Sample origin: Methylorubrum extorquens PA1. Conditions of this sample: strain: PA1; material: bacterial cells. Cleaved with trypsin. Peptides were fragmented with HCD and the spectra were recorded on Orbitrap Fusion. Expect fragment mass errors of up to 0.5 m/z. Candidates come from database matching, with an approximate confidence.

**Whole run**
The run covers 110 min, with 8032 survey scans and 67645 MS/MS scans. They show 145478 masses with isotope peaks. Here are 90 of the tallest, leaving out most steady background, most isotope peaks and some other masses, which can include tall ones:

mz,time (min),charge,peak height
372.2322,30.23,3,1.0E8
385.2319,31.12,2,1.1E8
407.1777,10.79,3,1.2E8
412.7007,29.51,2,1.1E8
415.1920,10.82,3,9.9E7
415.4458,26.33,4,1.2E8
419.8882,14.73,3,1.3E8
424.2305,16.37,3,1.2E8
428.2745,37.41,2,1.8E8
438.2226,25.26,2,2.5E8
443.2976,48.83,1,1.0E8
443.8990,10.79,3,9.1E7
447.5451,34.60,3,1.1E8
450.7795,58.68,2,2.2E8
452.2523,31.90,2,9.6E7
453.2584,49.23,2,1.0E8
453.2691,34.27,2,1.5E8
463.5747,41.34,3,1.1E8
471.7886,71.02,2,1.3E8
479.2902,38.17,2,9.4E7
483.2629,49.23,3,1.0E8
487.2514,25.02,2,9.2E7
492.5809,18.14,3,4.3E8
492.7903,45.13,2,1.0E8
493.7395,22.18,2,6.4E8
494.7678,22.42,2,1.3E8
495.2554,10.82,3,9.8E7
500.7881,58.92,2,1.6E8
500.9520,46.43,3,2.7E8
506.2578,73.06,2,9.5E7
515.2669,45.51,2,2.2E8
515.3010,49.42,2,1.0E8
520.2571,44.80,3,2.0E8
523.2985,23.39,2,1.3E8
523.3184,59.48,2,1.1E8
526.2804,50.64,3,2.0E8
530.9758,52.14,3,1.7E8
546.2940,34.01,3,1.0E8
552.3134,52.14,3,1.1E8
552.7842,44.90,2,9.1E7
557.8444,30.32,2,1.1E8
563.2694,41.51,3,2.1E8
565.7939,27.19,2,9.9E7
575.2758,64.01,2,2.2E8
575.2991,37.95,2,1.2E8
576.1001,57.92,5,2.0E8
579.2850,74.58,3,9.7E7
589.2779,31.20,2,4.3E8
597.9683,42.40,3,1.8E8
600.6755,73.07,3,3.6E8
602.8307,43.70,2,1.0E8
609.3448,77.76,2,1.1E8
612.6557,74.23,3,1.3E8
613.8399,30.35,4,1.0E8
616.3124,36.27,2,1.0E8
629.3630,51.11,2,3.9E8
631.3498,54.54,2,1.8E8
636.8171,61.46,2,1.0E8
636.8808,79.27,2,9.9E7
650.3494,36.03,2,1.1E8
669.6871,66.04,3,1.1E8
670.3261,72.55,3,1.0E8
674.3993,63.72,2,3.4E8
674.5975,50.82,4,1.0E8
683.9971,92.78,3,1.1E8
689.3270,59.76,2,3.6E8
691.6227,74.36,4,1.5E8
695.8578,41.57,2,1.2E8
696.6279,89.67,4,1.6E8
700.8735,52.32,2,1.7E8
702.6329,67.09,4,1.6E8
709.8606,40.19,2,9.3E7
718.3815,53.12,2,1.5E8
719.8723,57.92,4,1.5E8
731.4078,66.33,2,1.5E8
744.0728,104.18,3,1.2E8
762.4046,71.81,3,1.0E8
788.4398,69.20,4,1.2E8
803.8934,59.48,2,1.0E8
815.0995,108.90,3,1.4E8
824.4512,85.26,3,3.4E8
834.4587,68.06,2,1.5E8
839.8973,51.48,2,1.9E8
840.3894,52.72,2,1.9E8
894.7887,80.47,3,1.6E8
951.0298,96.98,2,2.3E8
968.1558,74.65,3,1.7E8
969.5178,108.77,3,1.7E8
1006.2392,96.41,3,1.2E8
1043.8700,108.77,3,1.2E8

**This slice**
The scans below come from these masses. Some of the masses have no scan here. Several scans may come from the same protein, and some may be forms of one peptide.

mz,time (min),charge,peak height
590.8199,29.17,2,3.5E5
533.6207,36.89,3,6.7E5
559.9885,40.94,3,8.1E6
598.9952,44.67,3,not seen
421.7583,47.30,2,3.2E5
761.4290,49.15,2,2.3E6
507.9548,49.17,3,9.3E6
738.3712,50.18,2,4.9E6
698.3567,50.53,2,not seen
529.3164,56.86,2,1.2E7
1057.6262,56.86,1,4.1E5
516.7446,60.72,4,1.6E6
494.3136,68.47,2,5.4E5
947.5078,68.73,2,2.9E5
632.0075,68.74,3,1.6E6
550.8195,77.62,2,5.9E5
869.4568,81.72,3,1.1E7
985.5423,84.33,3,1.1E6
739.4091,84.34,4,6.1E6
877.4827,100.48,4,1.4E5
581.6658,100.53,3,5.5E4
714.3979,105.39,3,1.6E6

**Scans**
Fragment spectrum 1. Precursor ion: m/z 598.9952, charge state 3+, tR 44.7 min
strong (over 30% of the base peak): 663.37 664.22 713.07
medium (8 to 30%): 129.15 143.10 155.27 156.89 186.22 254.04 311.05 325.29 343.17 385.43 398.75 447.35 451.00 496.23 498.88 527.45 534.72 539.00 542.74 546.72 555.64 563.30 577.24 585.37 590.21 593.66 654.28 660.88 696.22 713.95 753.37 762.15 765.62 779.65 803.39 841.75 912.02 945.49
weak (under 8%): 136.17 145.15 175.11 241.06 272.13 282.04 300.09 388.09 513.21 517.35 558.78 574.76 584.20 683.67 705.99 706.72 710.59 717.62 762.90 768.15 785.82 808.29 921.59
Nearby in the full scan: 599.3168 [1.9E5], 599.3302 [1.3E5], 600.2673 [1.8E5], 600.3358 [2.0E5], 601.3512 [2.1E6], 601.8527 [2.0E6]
Peak assignments: none made
Possible sequences: not identified

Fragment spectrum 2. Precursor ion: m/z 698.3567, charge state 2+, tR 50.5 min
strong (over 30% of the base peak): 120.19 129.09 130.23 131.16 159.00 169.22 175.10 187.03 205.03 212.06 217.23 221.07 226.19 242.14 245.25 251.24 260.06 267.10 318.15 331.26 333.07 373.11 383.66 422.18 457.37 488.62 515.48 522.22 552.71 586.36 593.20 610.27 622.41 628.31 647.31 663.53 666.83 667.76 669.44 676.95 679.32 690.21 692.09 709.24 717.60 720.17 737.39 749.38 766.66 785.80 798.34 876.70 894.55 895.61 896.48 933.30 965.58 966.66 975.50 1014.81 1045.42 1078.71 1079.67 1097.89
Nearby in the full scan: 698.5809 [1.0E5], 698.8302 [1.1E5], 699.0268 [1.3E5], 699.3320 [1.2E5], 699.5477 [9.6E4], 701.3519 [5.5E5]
Peak assignments: 120.19 (immonium F); 175.10 (y1); 187.03 (b2-H2O); 205.03 (b2); 318.15 (b3); 333.07 (y3); 622.41 (y6); 679.32 (y7); 894.55 (y10); 965.58 (y11); 1078.71 (y12)
Possible sequences:
  GM(ox)ILAGSAGAFAASR	99%

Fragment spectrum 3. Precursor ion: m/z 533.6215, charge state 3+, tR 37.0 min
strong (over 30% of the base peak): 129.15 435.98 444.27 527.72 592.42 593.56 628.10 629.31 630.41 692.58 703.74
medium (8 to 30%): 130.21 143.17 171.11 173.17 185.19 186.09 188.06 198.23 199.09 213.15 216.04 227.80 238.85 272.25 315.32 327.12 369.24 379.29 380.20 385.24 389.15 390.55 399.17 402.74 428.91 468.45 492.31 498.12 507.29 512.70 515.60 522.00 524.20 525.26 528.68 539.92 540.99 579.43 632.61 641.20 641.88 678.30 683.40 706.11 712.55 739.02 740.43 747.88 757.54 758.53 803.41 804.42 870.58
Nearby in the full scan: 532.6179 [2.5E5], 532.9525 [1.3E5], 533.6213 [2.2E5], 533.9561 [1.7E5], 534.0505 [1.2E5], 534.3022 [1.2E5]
Peak assignments: 188.06 (a2); 199.09 (b2-NH3); 216.04 (b2); 327.12 (b3-H2O); 379.29 (y7²⁺); 399.17 (b4-NH3); 435.98 (y8²⁺); 444.27 (y4); 492.31 (y9²⁺); 592.42 (y11²⁺); 628.10 (y12²⁺); 629.31 (y6); 630.41 (y6 isotope); 692.58 (y13²⁺); 757.54 (y7); 870.58 (y8)
Possible sequences:
  NTEAEALLQGKPATR	99%

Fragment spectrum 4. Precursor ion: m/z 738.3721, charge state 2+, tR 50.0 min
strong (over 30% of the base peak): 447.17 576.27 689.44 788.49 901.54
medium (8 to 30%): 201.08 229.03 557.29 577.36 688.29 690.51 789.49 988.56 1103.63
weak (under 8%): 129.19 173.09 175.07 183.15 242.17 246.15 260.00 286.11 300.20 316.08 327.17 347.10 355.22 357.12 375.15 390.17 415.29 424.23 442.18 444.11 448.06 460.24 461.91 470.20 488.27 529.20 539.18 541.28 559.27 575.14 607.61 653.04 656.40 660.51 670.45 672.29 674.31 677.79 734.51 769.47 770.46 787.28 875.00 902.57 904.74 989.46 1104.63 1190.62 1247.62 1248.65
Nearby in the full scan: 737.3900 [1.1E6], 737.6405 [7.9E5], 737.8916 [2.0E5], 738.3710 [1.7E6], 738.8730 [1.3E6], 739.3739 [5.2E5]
Peak assignments: 175.07 (y1); 201.08 (a2); 229.03 (b2); 246.15 (y2); 286.11 (b3); 316.08 (y3-NH3); 355.22 (b4-H2O); 390.17 (y4); 447.17 (y5); 448.06 (y5 isotope); 460.24 (a5); 470.20 (b5-H2O); 488.27 (b5); 557.29 (b6-H2O); 559.27 (y6-NH3); 575.14 (b6); 576.27 (y6); 577.36 (y6 isotope); 672.29 (y7-NH3); 688.29 (b7); 689.44 (y7); 690.51 (y7 isotope); 769.47 (b8-H2O); 770.46 (y8-H2O); 787.28 (b8); 788.49 (y8); 789.49 (y8 isotope); 901.54 (y9); 902.57 (y9 isotope); 988.56 (y10); 989.46 (y10 isotope); 1103.63 (y11); 1104.63 (y11 isotope); 1190.62 (y12); 1247.62 (y13); 1248.65 (y13 isotope)
Possible sequences:
  LDGSDSLVIEGGSAR	99%

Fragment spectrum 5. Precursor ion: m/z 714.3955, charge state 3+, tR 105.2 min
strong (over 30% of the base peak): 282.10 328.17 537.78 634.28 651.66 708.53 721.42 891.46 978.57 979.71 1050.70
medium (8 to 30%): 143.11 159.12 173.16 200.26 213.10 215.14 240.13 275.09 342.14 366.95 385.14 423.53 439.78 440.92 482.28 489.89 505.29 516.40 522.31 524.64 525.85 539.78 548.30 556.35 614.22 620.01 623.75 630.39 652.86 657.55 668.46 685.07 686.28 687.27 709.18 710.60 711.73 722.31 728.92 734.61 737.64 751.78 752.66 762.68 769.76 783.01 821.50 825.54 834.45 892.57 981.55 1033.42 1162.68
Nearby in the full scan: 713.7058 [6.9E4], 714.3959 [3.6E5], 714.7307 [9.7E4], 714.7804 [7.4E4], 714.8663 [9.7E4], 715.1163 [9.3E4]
Peak assignments: 215.14 (b2); 275.09 (y3); 328.17 (b3); 489.89 (y10²⁺); 505.29 (y5); 634.28 (y6); 668.46 (b6); 708.53 (precursor-H2O³⁺); 721.42 (y7); 722.31 (y7 isotope); 737.64 (y15²⁺); 834.45 (y8); 891.46 (y9); 892.57 (y9 isotope); 978.57 (y10); 1050.70 (b10); 1162.68 (y12)
Possible sequences:
  VDLLNITPLALSGLSETEAGK	99%

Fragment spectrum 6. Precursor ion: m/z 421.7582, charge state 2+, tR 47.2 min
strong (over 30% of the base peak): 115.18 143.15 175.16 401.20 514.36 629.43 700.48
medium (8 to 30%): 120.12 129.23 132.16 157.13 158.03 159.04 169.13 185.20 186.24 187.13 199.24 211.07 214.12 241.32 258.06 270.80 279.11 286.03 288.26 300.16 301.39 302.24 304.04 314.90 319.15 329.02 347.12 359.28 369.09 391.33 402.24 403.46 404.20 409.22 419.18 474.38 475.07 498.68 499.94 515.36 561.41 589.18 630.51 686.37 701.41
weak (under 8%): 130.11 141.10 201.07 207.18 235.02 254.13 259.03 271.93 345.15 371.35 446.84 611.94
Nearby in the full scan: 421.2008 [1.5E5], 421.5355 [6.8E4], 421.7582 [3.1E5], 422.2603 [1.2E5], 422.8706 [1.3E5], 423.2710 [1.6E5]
Peak assignments: 115.18 (a2); 143.15 (b2); 157.13 (y1-H2O); 175.16 (y1); 186.24 (a3); 214.12 (b3); 288.26 (y2); 401.20 (y3); 402.24 (y3 isotope); 514.36 (y4); 515.36 (y4 isotope); 629.43 (y5); 630.51 (y5 isotope); 700.48 (y6); 701.41 (y6 isotope)
Possible sequences:
  AAADLILR	99%

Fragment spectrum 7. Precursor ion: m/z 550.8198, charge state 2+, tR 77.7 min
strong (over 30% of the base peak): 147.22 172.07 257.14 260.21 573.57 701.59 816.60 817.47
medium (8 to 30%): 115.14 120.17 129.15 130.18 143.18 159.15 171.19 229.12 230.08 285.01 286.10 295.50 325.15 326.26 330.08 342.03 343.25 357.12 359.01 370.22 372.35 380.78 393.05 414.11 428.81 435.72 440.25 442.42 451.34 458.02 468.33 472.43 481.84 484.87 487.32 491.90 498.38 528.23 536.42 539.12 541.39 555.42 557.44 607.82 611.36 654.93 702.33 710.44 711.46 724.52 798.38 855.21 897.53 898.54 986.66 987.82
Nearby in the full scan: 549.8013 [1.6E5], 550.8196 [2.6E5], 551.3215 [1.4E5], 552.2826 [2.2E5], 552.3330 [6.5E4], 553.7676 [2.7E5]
Peak assignments: 115.14 (b1); 129.15 (y1-H2O); 147.22 (y1); 172.07 (b2); 257.14 (a3); 260.21 (y2); 372.35 (a4); 472.43 (y4); 528.23 (b6); 555.42 (y5-H2O); 573.57 (y5); 611.36 (b7-H2O); 701.59 (y7); 724.52 (b8-H2O); 816.60 (y8); 817.47 (y8 isotope); 986.66 (y10); 987.82 (y10 isotope)
Possible sequences:
  (carb)-AGLDGATLVIK	85%

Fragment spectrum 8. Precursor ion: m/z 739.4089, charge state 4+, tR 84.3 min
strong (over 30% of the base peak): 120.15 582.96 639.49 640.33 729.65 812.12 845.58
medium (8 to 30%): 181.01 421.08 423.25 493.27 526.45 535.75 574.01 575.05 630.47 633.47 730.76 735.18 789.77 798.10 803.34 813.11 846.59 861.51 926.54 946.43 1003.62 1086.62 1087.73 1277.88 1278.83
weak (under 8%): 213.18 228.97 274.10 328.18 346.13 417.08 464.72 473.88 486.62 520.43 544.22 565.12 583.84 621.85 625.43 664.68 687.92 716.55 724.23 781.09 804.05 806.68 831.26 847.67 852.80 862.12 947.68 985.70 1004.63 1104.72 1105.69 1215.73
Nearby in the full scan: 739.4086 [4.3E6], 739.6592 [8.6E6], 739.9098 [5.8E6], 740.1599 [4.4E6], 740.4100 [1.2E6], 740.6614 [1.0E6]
Peak assignments: 120.15 (immonium F); 274.10 (y2); 421.08 (y3); 423.25 (y7²⁺); 473.88 (y8²⁺); 520.43 (y4); 526.45 (b11²⁺); 582.96 (b12²⁺); 633.47 (y5); 639.49 (b13²⁺); 687.92 (b14²⁺); 729.65 (b15-H2O²⁺); 735.18 (precursor-H2O⁴⁺); 812.12 (b16²⁺); 845.58 (y7); 846.59 (y7 isotope); 861.51 (b17²⁺); 946.43 (y8); 985.70 (y9-H2O); 1003.62 (y9); 1004.63 (y9 isotope); 1086.62 (y10-H2O); 1087.73 (y10-NH3); 1104.72 (y10); 1105.69 (y10 isotope); 1215.73 (y11-H2O); 1277.88 (b13); 1278.83 (b13 isotope)
Possible sequences:
  RGTLIAGSHGTLLPTFVETGTPDLVFVR	99%

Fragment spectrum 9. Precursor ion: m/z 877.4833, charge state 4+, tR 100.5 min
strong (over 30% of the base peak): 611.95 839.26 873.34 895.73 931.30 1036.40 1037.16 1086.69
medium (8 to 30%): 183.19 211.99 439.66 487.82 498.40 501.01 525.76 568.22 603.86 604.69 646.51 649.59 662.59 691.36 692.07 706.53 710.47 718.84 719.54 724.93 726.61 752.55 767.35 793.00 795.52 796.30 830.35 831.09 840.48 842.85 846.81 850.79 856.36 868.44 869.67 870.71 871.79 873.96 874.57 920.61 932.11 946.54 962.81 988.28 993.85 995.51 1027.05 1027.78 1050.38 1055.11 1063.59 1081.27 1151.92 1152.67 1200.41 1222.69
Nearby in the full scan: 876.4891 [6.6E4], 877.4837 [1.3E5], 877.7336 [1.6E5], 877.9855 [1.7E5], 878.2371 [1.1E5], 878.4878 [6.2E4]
Peak assignments: 498.40 (b9²⁺); 611.95 (b11²⁺); 691.36 (y21³⁺); 724.93 (y22³⁺); 795.52 (y16²⁺); 839.26 (y17²⁺); 873.34 (precursor-H2O⁴⁺); 895.73 (y18²⁺); 931.30 (y19²⁺); 988.28 (b19²⁺); 995.51 (b9); 1036.40 (y21²⁺); 1086.69 (y22²⁺); 1200.41 (y24²⁺); 1222.69 (b11)
Possible sequences:
  GDLPERVDLLNITPLALSGLSETEAGKLAIGTSR	90%

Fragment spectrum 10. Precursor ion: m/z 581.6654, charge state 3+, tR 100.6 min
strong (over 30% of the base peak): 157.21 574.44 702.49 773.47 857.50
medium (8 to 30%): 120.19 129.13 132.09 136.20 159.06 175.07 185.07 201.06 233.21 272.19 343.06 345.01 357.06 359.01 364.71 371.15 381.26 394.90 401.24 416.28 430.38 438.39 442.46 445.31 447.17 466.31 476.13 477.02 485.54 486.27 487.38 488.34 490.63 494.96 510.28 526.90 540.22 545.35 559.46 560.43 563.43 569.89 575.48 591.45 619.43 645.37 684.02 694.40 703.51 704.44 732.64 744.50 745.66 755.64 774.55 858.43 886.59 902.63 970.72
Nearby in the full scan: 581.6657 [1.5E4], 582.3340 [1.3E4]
Peak assignments: 136.20 (immonium Y); 157.21 (y1-H2O); 175.07 (y1); 233.21 (a2); 416.28 (y3); 477.02 (b9-H2O²⁺); 487.38 (y4 or b4); 574.44 (y5); 575.48 (y5 isotope); 645.37 (y6); 702.49 (y7); 703.51 (y7 isotope); 744.50 (b7); 745.66 (b7 isotope); 773.47 (y8); 774.55 (y8 isotope); 857.50 (b8); 858.43 (b8 isotope); 886.59 (y9); 970.72 (b9)
Possible sequences:
  YPLLADAILAGASAQLR	99%

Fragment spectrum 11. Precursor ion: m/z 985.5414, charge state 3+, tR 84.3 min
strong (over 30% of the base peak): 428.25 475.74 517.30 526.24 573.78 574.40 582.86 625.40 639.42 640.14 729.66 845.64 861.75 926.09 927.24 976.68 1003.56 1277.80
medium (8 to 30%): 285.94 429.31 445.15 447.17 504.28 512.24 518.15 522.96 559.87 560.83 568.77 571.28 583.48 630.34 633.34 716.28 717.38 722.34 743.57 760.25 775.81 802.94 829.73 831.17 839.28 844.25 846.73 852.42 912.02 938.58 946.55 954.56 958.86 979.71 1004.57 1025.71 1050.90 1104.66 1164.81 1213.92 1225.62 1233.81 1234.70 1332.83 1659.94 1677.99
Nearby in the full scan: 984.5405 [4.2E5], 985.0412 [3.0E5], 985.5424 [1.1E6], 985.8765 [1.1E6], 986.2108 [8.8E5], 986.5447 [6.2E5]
The same neutral mass as scan 8, in a different charge state and at about the same time. Shared peaks include that scan's b13, b13²⁺, b17²⁺, y5, y7, y8, y9 and y10.
Peak assignments: 428.25 (b4); 429.31 (b4 isotope); 447.17 (b9²⁺); 475.74 (b10²⁺); 526.24 (b11²⁺); 582.86 (b12²⁺); 633.34 (y5); 639.42 (b13²⁺); 729.66 (b15-H2O²⁺); 845.64 (y7); 846.73 (y7 isotope); 861.75 (b17²⁺); 926.09 (b18²⁺); 946.55 (y8); 976.68 (b19²⁺); 979.71 (precursor-H2O³⁺); 1003.56 (y9); 1004.57 (y9 isotope); 1104.66 (y10); 1164.81 (b12); 1233.81 (y11); 1234.70 (y11 isotope); 1277.80 (b13); 1332.83 (y12); 1659.94 (y15-H2O); 1677.99 (y15)
Possible sequences:
  RGTLIAGSHGTLLPTFVETGTPDLVFVR	90%

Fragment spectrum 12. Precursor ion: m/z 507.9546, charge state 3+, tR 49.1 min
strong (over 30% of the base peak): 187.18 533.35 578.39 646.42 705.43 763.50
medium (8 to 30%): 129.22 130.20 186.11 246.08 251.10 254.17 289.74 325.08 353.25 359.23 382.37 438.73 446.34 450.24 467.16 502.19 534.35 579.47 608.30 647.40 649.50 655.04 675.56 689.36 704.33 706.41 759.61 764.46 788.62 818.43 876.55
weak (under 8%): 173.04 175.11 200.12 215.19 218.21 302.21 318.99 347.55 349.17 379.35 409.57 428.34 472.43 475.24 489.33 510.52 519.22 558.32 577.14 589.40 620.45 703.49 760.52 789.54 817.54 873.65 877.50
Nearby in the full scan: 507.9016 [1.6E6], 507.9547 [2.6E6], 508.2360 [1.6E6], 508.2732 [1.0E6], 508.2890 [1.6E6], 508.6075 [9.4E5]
Peak assignments: 175.11 (y1); 251.10 (b2); 289.74 (b6²⁺); 379.35 (b4); 382.37 (b8²⁺); 438.73 (b9²⁺); 446.34 (y4); 450.24 (b5); 502.19 (precursor-H2O³⁺); 533.35 (y5); 534.35 (y5 isotope); 558.32 (b12-H2O²⁺); 578.39 (b6); 579.47 (b6 isotope); 646.42 (y6); 647.40 (y6 isotope); 649.50 (b7); 759.61 (y7); 763.50 (b8); 764.46 (b8 isotope); 873.65 (y8); 876.55 (b9); 877.50 (b9 isotope)
Possible sequences:
  HLGAAQANLLSGTLR	99%

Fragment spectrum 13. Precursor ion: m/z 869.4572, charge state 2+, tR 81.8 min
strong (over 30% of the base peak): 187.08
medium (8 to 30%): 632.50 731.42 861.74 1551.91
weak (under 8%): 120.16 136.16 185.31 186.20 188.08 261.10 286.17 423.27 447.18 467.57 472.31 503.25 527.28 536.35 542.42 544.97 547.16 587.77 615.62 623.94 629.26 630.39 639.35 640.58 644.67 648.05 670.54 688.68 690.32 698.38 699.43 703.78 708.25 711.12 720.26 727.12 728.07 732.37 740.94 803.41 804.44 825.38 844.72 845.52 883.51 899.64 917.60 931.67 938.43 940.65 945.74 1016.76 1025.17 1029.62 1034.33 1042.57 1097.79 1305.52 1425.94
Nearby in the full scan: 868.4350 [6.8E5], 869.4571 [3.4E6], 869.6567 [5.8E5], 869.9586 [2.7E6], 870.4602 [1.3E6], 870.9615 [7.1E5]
Peak assignments: 120.16 (immonium F); 187.08 (y2); 286.17 (y3); 423.27 (b4); 536.35 (b5); 690.32 (b7-H2O); 708.25 (b7); 732.37 (y7); 803.41 (b8-H2O); 917.60 (y9); 1305.52 (b13); 1551.91 (b15)
Possible sequences:
  YSGDLATLGKGELFVPA	99%

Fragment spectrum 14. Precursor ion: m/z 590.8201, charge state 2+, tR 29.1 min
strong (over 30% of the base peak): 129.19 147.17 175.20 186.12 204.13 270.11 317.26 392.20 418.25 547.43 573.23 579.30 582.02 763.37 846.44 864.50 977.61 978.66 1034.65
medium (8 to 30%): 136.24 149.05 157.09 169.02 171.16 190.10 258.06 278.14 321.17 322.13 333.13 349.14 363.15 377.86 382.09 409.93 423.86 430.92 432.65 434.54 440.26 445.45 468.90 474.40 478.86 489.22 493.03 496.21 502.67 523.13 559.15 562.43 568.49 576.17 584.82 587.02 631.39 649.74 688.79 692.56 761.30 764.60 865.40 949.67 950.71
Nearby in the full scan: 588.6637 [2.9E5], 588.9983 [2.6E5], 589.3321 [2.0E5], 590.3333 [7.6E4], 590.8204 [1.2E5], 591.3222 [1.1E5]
Peak assignments: 129.19 (a1); 136.24 (immonium Y); 147.17 (y1); 186.12 (y2-H2O); 204.13 (y2); 317.26 (y3); 418.25 (y4); 489.22 (y5 or b9²⁺); 579.30 (b5); 582.02 (precursor-H2O²⁺); 763.37 (b7); 846.44 (b8-H2O); 864.50 (b8); 865.40 (b8 isotope); 977.61 (b9); 978.66 (b9 isotope); 1034.65 (b10)
Possible sequences:
  RYSGDLATLGK	99%

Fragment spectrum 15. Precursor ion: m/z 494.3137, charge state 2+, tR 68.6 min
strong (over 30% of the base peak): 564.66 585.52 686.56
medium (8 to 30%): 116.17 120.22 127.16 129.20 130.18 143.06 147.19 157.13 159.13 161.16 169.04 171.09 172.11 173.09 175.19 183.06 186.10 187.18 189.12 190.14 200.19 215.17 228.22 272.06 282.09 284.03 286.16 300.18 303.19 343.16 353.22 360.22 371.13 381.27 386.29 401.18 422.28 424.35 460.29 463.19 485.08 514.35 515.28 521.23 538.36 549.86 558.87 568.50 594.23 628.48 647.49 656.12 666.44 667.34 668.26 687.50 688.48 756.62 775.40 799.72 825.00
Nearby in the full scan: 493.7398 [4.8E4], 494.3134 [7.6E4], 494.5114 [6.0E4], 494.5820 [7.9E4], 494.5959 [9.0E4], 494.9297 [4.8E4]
Peak assignments: 157.13 (y1-H2O); 161.16 (a2); 171.09 (b2-H2O); 175.19 (y1); 189.12 (b2); 514.35 (y4); 585.52 (y5); 686.56 (y6); 687.50 (y6 isotope); 799.72 (y7)
Possible sequences:
  STITALLLR	99%

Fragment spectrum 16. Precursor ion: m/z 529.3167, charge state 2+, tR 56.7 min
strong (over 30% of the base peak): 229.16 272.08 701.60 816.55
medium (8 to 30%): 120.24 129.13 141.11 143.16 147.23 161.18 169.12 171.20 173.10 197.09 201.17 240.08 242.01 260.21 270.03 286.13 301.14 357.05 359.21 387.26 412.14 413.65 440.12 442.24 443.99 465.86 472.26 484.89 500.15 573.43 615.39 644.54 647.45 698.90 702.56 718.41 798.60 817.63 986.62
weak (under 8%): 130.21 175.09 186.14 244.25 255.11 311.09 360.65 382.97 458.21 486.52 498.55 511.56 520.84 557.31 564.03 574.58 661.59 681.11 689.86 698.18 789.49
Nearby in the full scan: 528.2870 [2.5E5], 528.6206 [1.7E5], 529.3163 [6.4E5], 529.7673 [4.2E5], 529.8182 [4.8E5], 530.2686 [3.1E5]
Against scan 7, the neutral mass is about 43.01 Da lighter. The peaks in common include scan 7's y1, y2, y4, y5, y7, y8 and y10. Shifted by that mass: scan 7's b2 to 129.13.
Peak assignments: 129.13 (b2); 147.23 (y1); 242.01 (b3); 260.21 (y2); 357.05 (b4); 359.21 (y3); 472.26 (y4); 573.43 (y5); 574.58 (y5 isotope); 644.54 (y6); 701.60 (y7); 702.56 (y7 isotope); 798.60 (b9 or y8-H2O); 816.55 (y8); 817.63 (y8 isotope); 986.62 (y10)
Possible sequences:
  AGLDGATLVIK	99%

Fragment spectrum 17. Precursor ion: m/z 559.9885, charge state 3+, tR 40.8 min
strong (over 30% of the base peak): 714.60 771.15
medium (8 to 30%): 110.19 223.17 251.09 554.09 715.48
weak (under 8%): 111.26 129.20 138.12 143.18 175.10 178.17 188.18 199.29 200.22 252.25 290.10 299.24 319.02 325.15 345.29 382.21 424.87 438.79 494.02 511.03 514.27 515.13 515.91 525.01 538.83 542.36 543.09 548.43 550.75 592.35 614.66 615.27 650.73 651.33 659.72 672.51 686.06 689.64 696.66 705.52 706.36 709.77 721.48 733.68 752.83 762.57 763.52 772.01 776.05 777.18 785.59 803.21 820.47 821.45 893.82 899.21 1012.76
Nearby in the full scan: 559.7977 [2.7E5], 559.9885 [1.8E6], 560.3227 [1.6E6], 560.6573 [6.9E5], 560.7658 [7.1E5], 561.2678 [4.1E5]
Compared with scan 12, this peptide measures about 156.10 Da heavier. Shared peaks include that scan's b2, b8, b8²⁺, b9²⁺ and y1. Shifted by that mass: that scan's y5 to 689.64 (y6 here).
Peak assignments: 110.19 (immonium H); 175.10 (y1); 223.17 (a2); 251.09 (b2); 382.21 (b8²⁺); 438.79 (b9²⁺); 554.09 (precursor-H2O³⁺); 650.73 (y12²⁺); 672.51 (y6-NH3); 686.06 (y13²⁺); 689.64 (y6); 714.60 (y14²⁺); 763.52 (b8); 771.15 (y15²⁺); 785.59 (y7-NH3)
Possible sequences:
  HLGAAQANLLSGTLRR	99%

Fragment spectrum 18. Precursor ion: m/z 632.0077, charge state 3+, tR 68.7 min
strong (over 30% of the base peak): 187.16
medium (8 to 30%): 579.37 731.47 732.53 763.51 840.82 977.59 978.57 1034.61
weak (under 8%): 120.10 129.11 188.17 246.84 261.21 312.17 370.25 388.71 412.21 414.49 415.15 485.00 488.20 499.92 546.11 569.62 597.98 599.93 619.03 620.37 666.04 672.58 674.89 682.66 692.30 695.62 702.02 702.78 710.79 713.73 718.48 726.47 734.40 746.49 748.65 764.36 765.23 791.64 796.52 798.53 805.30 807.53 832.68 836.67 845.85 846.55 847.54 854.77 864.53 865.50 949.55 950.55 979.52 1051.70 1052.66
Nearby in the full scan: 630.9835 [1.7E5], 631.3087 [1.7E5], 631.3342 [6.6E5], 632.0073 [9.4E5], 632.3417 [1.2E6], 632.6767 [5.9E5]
Compared with scan 13, this peptide measures about 156.10 Da heavier. Shared peaks include scan 13's y2. Moved by the same mass: that scan's b4 to 579.37 (b5 here), b7 to 864.53 (b8 here).
Peak assignments: 120.10 (immonium F); 187.16 (y2); 579.37 (b5); 674.89 (b13²⁺); 731.47 (b14²⁺); 763.51 (b7); 764.36 (b7 isotope); 864.53 (b8); 865.50 (b8 isotope); 977.59 (b9); 978.57 (b9 isotope); 1034.61 (b10)
Possible sequences:
  RYSGDLATLGKGELFVPA	99%

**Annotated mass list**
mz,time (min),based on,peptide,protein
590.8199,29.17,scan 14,RYSGDLATLGK,Formylmethanofuran dehydrogenase subunit C (A0ABF7PFK3)
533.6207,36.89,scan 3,NTEAEALLQGKPATR,"Oxidoreductase, FAD-binding subunit putative molybdopterin oxidoreductase, xanthine dehydrogenase family (A0A2N9AXB5)"
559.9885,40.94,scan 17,HLGAAQANLLSGTLRR,Formylmethanofuran dehydrogenase subunit C (A0ABF7PFK3)
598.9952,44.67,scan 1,unlabelled,-
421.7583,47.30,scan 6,AAADLILR,"Oxidoreductase, FAD-binding subunit putative molybdopterin oxidoreductase, xanthine dehydrogenase family (A0A2N9AXB5)"
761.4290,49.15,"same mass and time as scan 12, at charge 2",HLGAAQANLLSGTLR,Formylmethanofuran dehydrogenase subunit C (A0ABF7PFK3)
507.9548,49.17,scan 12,HLGAAQANLLSGTLR,Formylmethanofuran dehydrogenase subunit C (A0ABF7PFK3)
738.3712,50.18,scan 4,LDGSDSLVIEGGSAR,Formylmethanofuran dehydrogenase subunit C (A0ABF7PFK3)
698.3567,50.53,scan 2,GM(ox)ILAGSAGAFAASR,Formylmethanofuran dehydrogenase subunit C (A0ABF7PFK3)
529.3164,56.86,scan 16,AGLDGATLVIK,Formylmethanofuran dehydrogenase subunit C (A0ABF7PFK3)
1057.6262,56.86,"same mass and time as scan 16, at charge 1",AGLDGATLVIK,Formylmethanofuran dehydrogenase subunit C (A0ABF7PFK3)
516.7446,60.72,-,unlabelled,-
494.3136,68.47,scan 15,STITALLLR,ABC transporter ATP-binding protein (A0A2N9AY46)
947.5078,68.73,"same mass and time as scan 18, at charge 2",RYSGDLATLGKGELFVPA,Formylmethanofuran dehydrogenase subunit C (A0ABF7PFK3)
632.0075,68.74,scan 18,RYSGDLATLGKGELFVPA,Formylmethanofuran dehydrogenase subunit C (A0ABF7PFK3)
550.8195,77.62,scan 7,(carb)-AGLDGATLVIK,Formylmethanofuran dehydrogenase subunit C (A0ABF7PFK3)
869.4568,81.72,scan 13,YSGDLATLGKGELFVPA,Formylmethanofuran dehydrogenase subunit C (A0ABF7PFK3)
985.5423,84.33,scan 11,RGTLIAGSHGTLLPTFVETGTPDLVFVR,Formylmethanofuran dehydrogenase subunit C (A0ABF7PFK3)
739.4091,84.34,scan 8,RGTLIAGSHGTLLPTFVETGTPDLVFVR,Formylmethanofuran dehydrogenase subunit C (A0ABF7PFK3)
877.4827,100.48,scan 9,GDLPERVDLLNITPLALSGLSETEAGKLAIGTSR,Formylmethanofuran dehydrogenase subunit C (A0ABF7PFK3)
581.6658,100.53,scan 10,YPLLADAILAGASAQLR,"Oxidoreductase, FAD-binding subunit putative molybdopterin oxidoreductase, xanthine dehydrogenase family (A0A2N9AXB5)"
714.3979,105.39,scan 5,VDLLNITPLALSGLSETEAGK,Formylmethanofuran dehydrogenase subunit C (A0ABF7PFK3)

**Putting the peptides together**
- Scans 2, 4, 5, 7, 8, 9, 11, 12, 13, 14, 16, 17 and 18: 11 peptides of Formylmethanofuran dehydrogenase subunit C (Mext_1824, A0ABF7PFK3, Methylorubrum extorquens). These scans cover residues 8-41, 54-68, 138-148, 162-176, 198-225 and 233-265 of its 265 residues.
- Scans 3, 6 and 10: 3 peptides of Oxidoreductase, FAD-binding subunit putative molybdopterin oxidoreductase, xanthine dehydrogenase family (TK0001_5383, A0A2N9AXB5, Methylorubrum extorquens). These scans cover residues 87-103, 272-286 and 291-298 of its 338 residues.